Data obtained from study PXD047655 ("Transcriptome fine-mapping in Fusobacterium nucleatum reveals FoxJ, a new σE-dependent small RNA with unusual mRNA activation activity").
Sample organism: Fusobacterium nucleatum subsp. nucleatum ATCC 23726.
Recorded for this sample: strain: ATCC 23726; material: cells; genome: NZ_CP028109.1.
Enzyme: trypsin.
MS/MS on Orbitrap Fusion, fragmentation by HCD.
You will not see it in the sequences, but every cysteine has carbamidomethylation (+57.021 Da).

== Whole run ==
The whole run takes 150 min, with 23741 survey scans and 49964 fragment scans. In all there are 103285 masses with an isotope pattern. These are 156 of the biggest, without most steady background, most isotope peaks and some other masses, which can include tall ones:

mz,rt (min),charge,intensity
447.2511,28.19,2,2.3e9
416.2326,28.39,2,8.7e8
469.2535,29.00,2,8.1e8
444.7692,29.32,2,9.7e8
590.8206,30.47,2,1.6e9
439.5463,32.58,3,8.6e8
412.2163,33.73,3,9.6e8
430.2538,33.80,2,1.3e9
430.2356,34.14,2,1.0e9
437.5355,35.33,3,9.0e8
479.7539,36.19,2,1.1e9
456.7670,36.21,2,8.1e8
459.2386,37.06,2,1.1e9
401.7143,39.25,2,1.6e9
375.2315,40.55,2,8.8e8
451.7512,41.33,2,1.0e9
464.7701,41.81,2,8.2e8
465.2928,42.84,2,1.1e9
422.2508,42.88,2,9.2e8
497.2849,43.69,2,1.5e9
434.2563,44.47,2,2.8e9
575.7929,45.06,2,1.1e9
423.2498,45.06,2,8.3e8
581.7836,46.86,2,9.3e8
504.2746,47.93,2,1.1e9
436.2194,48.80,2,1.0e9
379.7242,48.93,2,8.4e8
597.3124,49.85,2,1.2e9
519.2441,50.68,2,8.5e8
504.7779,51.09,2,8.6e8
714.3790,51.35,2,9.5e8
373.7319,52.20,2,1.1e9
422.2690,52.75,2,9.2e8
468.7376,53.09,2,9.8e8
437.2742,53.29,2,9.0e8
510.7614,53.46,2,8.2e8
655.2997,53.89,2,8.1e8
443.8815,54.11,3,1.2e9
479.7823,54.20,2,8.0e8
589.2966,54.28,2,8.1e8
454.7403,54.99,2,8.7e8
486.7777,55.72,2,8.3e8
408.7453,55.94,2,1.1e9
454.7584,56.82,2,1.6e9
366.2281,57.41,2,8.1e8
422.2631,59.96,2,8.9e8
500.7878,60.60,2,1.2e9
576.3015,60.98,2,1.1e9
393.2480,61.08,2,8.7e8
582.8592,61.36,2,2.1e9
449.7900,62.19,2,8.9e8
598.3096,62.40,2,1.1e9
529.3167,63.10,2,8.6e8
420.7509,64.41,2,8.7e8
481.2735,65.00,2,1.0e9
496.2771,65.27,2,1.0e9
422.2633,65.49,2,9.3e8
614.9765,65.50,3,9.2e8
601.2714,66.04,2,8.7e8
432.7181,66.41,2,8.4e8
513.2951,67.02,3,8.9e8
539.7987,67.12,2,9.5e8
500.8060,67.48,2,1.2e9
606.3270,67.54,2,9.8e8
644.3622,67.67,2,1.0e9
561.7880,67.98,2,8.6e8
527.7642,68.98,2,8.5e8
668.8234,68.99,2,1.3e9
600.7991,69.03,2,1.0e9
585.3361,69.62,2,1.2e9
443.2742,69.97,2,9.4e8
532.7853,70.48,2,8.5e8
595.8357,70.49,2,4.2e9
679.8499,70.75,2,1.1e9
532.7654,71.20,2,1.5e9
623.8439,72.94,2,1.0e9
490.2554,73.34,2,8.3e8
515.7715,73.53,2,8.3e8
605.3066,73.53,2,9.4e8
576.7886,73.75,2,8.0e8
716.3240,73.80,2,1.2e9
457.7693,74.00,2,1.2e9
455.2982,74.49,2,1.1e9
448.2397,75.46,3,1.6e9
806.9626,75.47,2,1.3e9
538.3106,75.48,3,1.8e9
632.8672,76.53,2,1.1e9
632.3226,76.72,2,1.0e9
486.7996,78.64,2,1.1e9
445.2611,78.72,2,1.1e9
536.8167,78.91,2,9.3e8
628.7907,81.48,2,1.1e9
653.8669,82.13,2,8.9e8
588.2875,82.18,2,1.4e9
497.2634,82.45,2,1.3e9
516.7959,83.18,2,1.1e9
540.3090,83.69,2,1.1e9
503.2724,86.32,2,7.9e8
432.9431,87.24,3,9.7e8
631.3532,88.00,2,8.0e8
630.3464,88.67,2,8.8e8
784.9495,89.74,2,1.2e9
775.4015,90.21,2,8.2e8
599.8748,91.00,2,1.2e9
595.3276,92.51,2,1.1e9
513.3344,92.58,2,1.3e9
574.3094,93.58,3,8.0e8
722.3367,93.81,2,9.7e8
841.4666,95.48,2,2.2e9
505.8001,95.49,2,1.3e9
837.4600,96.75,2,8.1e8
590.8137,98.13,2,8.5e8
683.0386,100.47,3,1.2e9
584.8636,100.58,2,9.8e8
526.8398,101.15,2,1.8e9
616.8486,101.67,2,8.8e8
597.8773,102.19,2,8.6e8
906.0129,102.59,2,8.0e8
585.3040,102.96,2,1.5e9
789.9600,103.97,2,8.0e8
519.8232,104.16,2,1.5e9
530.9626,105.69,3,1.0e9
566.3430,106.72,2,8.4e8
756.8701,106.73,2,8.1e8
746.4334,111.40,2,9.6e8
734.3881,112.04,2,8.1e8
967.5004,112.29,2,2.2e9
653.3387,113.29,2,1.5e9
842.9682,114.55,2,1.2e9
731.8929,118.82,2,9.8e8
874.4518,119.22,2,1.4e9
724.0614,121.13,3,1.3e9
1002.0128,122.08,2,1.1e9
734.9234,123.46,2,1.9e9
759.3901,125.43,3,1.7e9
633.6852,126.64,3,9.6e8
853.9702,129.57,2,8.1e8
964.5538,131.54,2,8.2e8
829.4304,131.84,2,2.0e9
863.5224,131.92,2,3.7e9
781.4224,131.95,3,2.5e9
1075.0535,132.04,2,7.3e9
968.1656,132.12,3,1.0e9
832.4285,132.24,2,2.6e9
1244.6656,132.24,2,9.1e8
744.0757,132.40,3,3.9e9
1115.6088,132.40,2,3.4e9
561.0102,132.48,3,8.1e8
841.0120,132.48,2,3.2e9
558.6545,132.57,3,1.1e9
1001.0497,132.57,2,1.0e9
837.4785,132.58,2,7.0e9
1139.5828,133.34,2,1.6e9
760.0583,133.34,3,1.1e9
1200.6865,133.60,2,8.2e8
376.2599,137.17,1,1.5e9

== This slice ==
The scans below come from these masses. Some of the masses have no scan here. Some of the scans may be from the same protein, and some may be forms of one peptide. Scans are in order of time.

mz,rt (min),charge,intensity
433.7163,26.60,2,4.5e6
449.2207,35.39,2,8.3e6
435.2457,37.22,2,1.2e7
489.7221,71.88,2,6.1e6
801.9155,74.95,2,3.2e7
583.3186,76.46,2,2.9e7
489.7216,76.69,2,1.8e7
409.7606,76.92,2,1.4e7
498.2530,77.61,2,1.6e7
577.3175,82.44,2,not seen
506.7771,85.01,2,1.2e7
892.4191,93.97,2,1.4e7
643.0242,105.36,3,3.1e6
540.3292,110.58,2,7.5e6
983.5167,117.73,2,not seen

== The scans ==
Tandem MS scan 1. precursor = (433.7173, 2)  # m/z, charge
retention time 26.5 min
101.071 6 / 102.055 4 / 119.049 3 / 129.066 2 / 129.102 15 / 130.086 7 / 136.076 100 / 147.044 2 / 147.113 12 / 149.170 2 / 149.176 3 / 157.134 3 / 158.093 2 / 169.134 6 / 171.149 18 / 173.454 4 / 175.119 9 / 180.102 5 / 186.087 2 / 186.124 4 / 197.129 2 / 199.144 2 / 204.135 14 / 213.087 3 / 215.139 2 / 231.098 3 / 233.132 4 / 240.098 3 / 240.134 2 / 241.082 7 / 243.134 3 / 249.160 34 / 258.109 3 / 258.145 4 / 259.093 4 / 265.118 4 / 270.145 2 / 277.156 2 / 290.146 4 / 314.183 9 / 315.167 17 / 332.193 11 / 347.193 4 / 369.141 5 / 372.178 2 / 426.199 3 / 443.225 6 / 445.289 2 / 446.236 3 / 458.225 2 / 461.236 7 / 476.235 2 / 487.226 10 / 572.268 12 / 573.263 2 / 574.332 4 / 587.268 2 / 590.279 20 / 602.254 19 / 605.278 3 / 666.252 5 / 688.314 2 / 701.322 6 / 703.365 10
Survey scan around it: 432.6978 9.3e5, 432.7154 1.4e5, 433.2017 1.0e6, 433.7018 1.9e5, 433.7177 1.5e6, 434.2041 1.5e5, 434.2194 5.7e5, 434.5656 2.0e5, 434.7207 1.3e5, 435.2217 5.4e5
Proposed peptides:
1) YIEEQGK | very strong
Marked peaks:
101.071	immonium Q
102.055	immonium E
129.102	y1-H2O+
130.086	y1-NH3+
136.076	immonium Y
147.113	y1+
158.093	internal QG-CO
186.087	internal QG
186.124	y2-H2O+
204.135	y2+
215.139	internal IE-CO
231.098	internal EE-CO
240.098	internal EQ-H2O
241.082	internal EE-H2O
243.134	internal IE
249.160	a2+
258.109	internal EQ
259.093	internal EE
277.156	b2+
314.183	y3-H2O+
315.167	y3-NH3+
332.193	y3+
372.178	internal IEE
443.225	y4-H2O+
461.236	y4+
572.268	y5-H2O+
590.279	y5+
703.365	y6+

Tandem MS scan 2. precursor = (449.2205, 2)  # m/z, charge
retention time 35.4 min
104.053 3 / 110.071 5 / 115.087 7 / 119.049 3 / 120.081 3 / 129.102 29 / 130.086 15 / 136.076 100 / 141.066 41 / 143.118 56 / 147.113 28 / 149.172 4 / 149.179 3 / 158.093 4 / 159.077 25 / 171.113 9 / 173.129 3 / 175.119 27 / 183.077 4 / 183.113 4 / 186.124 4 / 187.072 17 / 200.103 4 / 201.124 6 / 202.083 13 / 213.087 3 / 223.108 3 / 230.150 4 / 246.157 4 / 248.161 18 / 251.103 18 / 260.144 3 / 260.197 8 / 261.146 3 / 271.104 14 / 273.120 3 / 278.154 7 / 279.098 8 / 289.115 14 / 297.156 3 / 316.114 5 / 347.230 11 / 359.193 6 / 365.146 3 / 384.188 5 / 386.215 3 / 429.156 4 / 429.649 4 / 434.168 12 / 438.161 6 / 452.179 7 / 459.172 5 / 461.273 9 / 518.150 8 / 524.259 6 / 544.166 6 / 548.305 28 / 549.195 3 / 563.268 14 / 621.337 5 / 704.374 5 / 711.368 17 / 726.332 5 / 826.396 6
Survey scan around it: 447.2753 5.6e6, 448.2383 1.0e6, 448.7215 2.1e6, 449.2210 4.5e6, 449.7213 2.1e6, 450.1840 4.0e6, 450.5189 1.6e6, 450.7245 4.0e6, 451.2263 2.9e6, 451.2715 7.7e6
Proposed peptides:
1) ADYSNSIK | very strong
Marked peaks:
129.102	y1-H2O+
130.086	y1-NH3+
136.076	immonium Y
147.113	y1+
159.077	a2+
187.072	b2+
260.197	y2+
271.104	internal SNS-H2O
289.115	internal SNS
347.230	y3+
365.146	internal YSN
452.179	internal YSNS
461.273	y4+
548.305	y5+
711.368	y6+
826.396	y7+

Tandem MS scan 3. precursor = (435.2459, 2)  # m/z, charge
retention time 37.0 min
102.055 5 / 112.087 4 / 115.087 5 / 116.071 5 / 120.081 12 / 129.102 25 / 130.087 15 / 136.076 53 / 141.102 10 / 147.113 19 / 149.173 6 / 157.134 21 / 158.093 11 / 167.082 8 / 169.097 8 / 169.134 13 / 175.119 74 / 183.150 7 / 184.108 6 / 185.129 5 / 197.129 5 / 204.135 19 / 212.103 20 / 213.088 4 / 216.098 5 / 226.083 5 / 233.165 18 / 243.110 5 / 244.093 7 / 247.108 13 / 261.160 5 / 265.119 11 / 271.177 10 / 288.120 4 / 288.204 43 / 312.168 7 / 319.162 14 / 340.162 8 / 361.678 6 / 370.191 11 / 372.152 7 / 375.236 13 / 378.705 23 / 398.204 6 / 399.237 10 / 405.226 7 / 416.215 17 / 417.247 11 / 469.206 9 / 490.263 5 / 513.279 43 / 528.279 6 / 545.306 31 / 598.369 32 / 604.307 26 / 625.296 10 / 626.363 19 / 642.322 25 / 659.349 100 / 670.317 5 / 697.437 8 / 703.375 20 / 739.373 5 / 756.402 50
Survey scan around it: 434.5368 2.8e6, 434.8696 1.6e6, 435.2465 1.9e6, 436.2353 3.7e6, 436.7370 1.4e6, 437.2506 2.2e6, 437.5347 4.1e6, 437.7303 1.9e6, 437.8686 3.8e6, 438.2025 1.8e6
Proposed peptides:
1) IPNQEIR | very strong
Marked peaks:
102.055	immonium E
112.087	immonium R-NH3
158.093	y1-NH3+
175.119	y1+
183.150	a2+
184.108	internal PN-CO
212.103	internal PN
243.110	internal NQ
271.177	y2-NH3+
288.204	y2+
340.162	internal PNQ
370.191	y6-NH3++
372.152	internal NQE
378.705	y6++
399.237	y3-H2O+
417.247	y3+
469.206	internal PNQE
528.279	y4-NH3+
545.306	y4+
642.322	y5-NH3+
659.349	y5+
739.373	y6-NH3+
756.402	y6+

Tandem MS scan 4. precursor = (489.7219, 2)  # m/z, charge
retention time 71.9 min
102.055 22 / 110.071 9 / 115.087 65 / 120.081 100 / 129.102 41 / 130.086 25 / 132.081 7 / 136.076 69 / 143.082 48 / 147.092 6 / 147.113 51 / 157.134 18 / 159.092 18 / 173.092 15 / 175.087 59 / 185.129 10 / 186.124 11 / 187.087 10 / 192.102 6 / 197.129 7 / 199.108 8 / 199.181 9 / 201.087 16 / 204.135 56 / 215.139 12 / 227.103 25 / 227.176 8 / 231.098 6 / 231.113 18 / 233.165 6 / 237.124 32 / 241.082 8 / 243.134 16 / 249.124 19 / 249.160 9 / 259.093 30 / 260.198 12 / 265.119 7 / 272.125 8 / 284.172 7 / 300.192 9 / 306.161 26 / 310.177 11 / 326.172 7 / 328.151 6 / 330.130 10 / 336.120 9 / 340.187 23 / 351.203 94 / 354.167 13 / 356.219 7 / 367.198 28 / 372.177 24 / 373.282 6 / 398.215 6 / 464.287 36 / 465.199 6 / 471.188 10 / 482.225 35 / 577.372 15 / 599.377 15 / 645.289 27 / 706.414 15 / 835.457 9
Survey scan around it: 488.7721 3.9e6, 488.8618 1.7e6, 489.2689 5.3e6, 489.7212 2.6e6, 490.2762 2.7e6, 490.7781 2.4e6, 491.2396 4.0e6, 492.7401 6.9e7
Proposed peptides:
1) FWYDGYK | very strong
Marked peaks:
120.081	immonium F
129.102	y1-H2O+
130.086	y1-NH3+
136.076	immonium Y
147.113	y1+
159.092	immonium W
306.161	a2+
310.177	y2+
336.120	internal YDG
367.198	y3+
465.199	y4-NH3+
482.225	y4+
645.289	y5+
Probably mixed in: AAEEIIFGK/2 at m/z 489.27, with b2+ 143.082, y2+ 204.135, b3+ 272.125, y3+ 351.203, y4+ 464.287, y5+ 577.372, y6+ 706.414, y7+ 835.457

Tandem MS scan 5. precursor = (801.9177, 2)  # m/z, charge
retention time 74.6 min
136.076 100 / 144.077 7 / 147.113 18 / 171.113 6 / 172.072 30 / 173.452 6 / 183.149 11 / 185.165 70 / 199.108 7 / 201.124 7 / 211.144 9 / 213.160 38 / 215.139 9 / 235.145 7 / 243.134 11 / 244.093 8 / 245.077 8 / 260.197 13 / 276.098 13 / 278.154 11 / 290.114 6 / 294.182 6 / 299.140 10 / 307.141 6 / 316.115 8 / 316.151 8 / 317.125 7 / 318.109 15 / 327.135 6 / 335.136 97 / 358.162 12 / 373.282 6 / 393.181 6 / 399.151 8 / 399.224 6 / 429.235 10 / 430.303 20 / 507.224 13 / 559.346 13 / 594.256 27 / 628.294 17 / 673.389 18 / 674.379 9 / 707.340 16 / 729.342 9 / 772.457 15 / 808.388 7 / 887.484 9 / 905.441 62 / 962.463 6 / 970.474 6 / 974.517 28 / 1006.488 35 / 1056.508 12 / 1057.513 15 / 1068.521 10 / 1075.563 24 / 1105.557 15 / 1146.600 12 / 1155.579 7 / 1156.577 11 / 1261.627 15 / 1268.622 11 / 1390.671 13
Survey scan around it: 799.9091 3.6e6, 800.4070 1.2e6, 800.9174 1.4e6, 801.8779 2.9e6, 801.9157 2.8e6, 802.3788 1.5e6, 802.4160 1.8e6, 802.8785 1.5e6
Proposed peptides:
1) VLEDATSDVNEGLLK | very strong
Marked peaks:
147.113	y1+
185.165	a2+
213.160	b2+
260.197	y2+
316.115	internal EDA
358.162	internal LED
373.282	y3+
430.303	y4+
559.346	y5+
673.389	y6+
772.457	y7+
887.484	y8+
974.517	y9+
1075.563	y10+
1146.600	y11+
1261.627	y12+
1390.671	y13+
Probably mixed in: NGYYVTPTLSNDMK/2 at m/z 801.88, with b2+ 172.072, y2+ 278.154, b3+ 335.136, y3+ 393.181, y4+ 507.224, y5+ 594.256, y6+ 707.340, y7+ 808.388, y8+ 905.441, y9+ 1006.488, y10+ 1105.557, y11+ 1268.622

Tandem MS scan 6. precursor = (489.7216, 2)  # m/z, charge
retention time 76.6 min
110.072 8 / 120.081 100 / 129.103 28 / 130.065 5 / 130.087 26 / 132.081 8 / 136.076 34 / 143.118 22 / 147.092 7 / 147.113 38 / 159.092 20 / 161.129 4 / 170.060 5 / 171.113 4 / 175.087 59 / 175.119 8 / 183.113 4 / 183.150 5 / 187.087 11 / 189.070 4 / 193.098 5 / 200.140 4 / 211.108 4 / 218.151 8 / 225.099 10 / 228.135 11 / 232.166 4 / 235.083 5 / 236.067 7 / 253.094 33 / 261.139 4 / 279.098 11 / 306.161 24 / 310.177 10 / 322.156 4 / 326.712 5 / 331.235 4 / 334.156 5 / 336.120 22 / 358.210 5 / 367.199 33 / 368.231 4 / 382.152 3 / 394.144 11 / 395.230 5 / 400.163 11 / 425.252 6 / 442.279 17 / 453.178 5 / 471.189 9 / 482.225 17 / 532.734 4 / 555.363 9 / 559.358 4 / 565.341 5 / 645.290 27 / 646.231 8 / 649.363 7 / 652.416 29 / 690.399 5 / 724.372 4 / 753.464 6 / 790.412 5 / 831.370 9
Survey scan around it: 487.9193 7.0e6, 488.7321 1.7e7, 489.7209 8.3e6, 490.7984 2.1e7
The same precursor as scan 4, but 5 min later. Shared peaks include scan 4's y1+, y2+, y3+, y4+ and y5+.
Proposed peptides:
1) FWYDGYK | very strong
Marked peaks:
120.081	immonium F
129.103	y1-H2O+
130.087	y1-NH3+
136.076	immonium Y
147.113	y1+
159.092	immonium W
279.098	internal YD
306.161	a2+
310.177	y2+
334.156	b2+
336.120	internal YDG
367.199	y3+
482.225	y4+
645.290	y5+
831.370	y6+

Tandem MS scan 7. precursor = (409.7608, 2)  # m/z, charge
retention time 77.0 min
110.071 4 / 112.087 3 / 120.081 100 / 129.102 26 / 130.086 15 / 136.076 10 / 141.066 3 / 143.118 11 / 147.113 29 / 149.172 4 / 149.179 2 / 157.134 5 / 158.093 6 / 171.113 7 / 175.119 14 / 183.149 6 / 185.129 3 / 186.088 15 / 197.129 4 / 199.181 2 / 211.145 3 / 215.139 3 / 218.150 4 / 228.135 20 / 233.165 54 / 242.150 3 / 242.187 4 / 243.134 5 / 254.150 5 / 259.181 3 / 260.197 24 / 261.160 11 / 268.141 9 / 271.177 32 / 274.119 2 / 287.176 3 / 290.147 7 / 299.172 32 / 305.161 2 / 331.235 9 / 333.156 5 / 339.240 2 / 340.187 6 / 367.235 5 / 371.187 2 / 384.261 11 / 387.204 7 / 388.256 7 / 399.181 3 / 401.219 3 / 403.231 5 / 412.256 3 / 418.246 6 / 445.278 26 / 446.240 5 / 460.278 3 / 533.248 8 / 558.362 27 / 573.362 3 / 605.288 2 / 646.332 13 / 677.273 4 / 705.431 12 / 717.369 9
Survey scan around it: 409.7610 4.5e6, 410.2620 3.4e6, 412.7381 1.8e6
Proposed peptides:
1) IFLGGALK | very strong
Marked peaks:
120.081	immonium F
129.102	y1-H2O+
130.086	y1-NH3+
143.118	internal LG-CO
147.113	y1+
157.134	internal AL-CO
171.113	internal LG
185.129	internal AL
186.088	internal GGA
228.135	internal LGG
233.165	a2+
242.150	internal GAL
242.187	y2-H2O+
260.197	y2+
261.160	b2+
299.172	internal LGGA
331.235	y3+
388.256	y4+
445.278	y5+
558.362	y6+
705.431	y7+

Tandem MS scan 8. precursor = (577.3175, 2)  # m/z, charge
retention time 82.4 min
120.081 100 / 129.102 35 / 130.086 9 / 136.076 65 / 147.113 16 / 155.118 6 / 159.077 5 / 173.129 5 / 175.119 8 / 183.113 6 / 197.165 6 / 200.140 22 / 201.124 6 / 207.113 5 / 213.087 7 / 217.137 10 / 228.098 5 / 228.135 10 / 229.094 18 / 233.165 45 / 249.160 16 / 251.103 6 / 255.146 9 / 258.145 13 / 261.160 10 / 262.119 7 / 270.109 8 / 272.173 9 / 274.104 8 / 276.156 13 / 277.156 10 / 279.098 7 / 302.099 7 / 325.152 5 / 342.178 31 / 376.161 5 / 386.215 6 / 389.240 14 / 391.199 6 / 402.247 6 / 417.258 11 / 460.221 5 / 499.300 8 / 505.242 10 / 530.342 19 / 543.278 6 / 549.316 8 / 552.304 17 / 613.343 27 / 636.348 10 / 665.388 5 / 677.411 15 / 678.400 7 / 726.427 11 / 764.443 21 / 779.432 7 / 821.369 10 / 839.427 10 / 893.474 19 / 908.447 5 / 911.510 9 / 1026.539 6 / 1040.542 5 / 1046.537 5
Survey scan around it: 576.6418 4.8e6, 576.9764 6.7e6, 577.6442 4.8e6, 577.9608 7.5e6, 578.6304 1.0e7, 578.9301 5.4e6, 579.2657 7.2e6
Proposed peptides:
1) LFNNLYIEK | very strong
Marked peaks:
120.081	immonium F
129.102	y1-H2O+
130.086	y1-NH3+
136.076	immonium Y
147.113	y1+
200.140	internal NL-CO
228.135	internal NL
229.094	internal NN
233.165	a2+
249.160	internal LY-CO
258.145	y2-H2O+
261.160	b2+
262.119	internal FN
276.156	y2+
277.156	internal LY
342.178	internal NNL
376.161	internal FNN
389.240	y3+
391.199	internal NLY
505.242	internal NNLY
552.304	y4+
665.388	y5+
779.432	y6+
893.474	y7+
1040.542	y8+
Probably mixed in: KIGEDYDFSFLNRK/3 at m/z 577.96, with y3+ 417.258, y4+ 530.342, b5+ 543.278, y5+ 677.411, y6+ 764.443, b7+ 821.369, y7+ 911.510, y8+ 1026.539

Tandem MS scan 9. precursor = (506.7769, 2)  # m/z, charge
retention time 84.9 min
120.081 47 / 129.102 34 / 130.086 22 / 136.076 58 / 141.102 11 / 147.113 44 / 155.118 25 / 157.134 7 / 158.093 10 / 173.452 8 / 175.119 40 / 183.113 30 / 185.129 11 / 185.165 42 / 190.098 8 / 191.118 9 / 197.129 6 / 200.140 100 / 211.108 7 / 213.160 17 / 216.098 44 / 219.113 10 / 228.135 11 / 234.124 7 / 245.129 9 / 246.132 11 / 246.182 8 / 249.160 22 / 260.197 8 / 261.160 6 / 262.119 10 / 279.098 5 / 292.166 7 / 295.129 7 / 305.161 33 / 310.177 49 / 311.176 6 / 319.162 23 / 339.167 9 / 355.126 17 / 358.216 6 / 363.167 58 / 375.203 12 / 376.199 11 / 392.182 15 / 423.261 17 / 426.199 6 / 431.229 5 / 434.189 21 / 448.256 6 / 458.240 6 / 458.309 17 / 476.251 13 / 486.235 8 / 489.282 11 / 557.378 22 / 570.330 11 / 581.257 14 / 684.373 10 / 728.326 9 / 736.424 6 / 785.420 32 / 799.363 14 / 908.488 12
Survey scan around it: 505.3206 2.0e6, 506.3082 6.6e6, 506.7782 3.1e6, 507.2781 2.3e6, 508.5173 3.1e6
Proposed peptides:
1) NLTNFLYK | very strong
Marked peaks:
120.081	immonium F
129.102	y1-H2O+
130.086	y1-NH3+
136.076	immonium Y
147.113	y1+
200.140	a2+
211.108	b2-NH3+
228.135	b2+
292.166	y2-H2O+
310.177	y2+
311.176	b3-H2O+
363.167	internal TNF
375.203	internal NFL
423.261	y3+
426.199	b4-NH3+
476.251	internal LTNF
570.330	y4+
684.373	y5+
785.420	y6+

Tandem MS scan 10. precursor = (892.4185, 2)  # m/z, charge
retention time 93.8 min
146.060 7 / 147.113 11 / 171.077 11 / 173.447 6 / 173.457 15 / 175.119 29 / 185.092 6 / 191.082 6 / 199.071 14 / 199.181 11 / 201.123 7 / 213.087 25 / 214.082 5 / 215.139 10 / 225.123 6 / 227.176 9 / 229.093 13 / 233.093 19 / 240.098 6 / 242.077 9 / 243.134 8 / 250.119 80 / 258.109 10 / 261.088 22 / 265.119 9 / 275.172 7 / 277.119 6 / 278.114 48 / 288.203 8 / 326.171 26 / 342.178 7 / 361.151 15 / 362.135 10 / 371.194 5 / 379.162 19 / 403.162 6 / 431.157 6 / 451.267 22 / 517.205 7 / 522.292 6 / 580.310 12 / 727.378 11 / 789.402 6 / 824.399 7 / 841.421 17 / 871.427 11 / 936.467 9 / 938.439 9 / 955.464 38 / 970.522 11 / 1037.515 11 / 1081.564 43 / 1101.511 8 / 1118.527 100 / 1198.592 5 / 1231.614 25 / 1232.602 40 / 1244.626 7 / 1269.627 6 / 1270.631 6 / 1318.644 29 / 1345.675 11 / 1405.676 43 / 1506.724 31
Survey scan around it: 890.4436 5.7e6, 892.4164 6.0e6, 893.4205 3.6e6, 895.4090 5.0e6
Proposed peptides:
1) NYTSSIYNNFEYIR | very strong
Marked peaks:
175.119	y1+
201.123	internal SI
229.093	internal NN
250.119	a2+
261.088	b2-NH3+
265.119	internal YT
277.119	internal FE
278.114	b2+
288.203	y2+
361.151	b3-H2O+
362.135	b3-NH3+
379.162	b3+
451.267	y3+
580.310	y4+
727.378	y5+
824.399	y6-NH3+
841.421	y6+
938.439	y7-NH3+
955.464	y7+
1101.511	y8-NH3+
1118.527	y8+
1231.614	y9+
1318.644	y10+
1405.676	y11+
1506.724	y12+

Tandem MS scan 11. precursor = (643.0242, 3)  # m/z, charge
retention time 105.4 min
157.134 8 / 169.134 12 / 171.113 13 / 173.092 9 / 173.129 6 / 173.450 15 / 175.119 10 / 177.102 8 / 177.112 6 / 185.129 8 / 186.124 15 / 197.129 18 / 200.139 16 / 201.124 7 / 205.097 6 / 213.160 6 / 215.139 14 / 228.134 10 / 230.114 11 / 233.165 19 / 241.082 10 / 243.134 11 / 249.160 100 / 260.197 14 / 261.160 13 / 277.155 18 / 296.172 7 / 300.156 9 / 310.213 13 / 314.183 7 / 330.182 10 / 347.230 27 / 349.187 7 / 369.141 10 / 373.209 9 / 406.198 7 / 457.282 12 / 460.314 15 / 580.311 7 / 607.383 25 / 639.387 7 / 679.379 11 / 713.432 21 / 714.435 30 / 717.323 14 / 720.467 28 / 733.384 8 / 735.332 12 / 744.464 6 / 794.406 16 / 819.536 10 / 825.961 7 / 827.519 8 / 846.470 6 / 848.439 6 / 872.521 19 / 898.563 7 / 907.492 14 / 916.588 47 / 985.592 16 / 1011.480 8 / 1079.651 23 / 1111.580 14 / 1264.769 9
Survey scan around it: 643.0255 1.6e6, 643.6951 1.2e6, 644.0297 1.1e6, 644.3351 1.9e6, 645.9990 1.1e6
Proposed peptides:
1) YIEEQGKYPVIFLSLK | very strong
Marked peaks:
249.160	a2+
260.197	y2+
277.155	b2+
310.213	internal PVI
314.183	internal QGK
347.230	y3+
349.187	internal GKY
406.198	b3+
457.282	internal PVIF
460.314	y4+
607.383	y5+
720.467	y6+
819.536	y7+
825.961	y14++
916.588	y8+
1011.480	b8+
1079.651	y9+
1264.769	y11+

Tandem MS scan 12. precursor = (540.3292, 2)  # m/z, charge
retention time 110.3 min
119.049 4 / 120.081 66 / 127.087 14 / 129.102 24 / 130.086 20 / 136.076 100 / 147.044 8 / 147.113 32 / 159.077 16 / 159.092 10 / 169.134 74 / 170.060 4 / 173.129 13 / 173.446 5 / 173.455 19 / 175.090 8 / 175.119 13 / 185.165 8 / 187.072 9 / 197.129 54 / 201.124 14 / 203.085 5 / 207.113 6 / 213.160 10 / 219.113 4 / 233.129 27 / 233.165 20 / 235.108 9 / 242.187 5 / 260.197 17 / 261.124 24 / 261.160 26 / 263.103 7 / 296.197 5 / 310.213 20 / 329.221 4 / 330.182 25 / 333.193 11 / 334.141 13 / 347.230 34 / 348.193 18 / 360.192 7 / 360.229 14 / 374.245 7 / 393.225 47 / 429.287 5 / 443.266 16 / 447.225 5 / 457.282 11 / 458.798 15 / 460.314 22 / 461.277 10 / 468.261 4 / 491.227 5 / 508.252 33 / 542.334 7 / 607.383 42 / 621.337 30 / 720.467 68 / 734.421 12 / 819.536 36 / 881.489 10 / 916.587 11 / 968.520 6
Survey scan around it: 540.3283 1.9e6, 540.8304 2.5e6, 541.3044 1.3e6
Against scan 11, the neutral mass is about 847.41 Da lighter. Recurring here: that scan's y2+, y3+, y4+, y5+, y6+, y7+ and y8+.
Proposed peptides:
1) YPVIFLSLK | very strong
Marked peaks:
120.081	immonium F
129.102	y1-H2O+
130.086	y1-NH3+
136.076	immonium Y
147.113	y1+
169.134	internal PV-CO
173.129	internal LS-CO
185.165	internal VI-CO
197.129	internal PV
201.124	internal LS
213.160	internal VI
233.129	a2+
233.165	internal IF-CO
242.187	y2-H2O+
260.197	y2+
261.124	b2+
261.160	internal IF
310.213	internal PVI
329.221	y3-H2O+
330.182	internal FLS-H2O
347.230	y3+
348.193	internal FLS
360.192	b3+
360.229	internal VIF
374.245	internal IFL
457.282	internal PVIF
458.798	y8++
460.314	y4+
461.277	internal IFLS
607.383	y5+
720.467	y6+
819.536	y7+
916.587	y8+

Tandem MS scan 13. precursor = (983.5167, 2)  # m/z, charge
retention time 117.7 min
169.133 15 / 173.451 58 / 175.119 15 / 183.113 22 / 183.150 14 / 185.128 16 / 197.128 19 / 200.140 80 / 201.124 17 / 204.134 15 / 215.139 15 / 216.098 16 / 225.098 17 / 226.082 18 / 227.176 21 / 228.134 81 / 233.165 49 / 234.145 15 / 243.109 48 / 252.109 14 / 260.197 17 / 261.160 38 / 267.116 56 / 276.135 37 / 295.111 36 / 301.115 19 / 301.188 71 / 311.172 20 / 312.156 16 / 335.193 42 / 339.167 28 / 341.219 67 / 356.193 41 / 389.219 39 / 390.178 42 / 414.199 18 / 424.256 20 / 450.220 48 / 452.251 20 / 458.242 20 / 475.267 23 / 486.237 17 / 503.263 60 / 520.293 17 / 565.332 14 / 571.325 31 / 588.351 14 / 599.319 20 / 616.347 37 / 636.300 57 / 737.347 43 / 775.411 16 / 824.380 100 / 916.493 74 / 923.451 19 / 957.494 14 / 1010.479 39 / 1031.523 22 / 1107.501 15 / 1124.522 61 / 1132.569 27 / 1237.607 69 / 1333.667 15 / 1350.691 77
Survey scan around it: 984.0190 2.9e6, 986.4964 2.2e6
Proposed peptides:
1) IFQNILLNSVSTWDTSK | very strong
Marked peaks:
200.140	internal NI-CO
227.176	internal IL
228.134	internal NI
233.165	a2+
234.145	y2+
243.109	internal QN
261.160	b2+
276.135	internal FQ
335.193	y3+
341.219	internal NIL
356.193	internal QNI
389.219	b3+
390.178	internal FQN
450.220	y4+
475.267	a4+
486.237	b4-NH3+
503.263	b4+
588.351	a5+
599.319	b5-NH3+
616.347	b5+
636.300	y5+
737.347	y6+
824.380	y7+
923.451	y8+
1010.479	y9+
1107.501	y10-NH3+
1124.522	y10+
1237.607	y11+
1333.667	y12-NH3+
1350.691	y12+

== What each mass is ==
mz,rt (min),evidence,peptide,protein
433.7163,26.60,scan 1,YIEEQGK,AAA-ATPase-like domain-containing protein (D5RAT5)
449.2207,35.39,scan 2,ADYSNSIK,AAA-ATPase-like domain-containing protein (D5RAT5)
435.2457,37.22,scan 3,IPNQEIR,AAA-ATPase-like domain-containing protein (D5RAT5)
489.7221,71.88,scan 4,FWYDGYK,AAA-ATPase-like domain-containing protein (D5RAT5)
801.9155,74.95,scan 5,VLEDATSDVNEGLLK,AAA-ATPase-like domain-containing protein (D5RAT5)
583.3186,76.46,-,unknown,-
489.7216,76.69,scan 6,FWYDGYK,AAA-ATPase-like domain-containing protein (D5RAT5)
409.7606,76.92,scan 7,IFLGGALK,AAA-ATPase-like domain-containing protein (D5RAT5)
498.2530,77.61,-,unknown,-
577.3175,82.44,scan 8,LFNNLYIEK,AAA-ATPase-like domain-containing protein (D5RAT5)
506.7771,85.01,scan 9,NLTNFLYK,AAA-ATPase-like domain-containing protein (D5RAT5)
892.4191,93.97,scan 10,NYTSSIYNNFEYIR,AAA-ATPase-like domain-containing protein (D5RAT5)
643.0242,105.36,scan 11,YIEEQGKYPVIFLSLK,AAA-ATPase-like domain-containing protein (D5RAT5)
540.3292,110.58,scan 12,YPVIFLSLK,AAA-ATPase-like domain-containing protein (D5RAT5)
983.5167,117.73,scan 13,IFQNILLNSVSTWDTSK,AAA-ATPase-like domain-containing protein (D5RAT5)

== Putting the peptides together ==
- Scans 1, 2, 3, 4, 5, 6, 7, 8, 9, 10, 11, 12 and 13: 12 peptides of AAA-ATPase-like domain-containing protein (HMPREF0397_0320, D5RAT5). These scans cover residues 71-79, 82-97, 113-126, 147-162, 197-204, 271-277, 314-328, 379-385 and 420-436 of its 540 residues.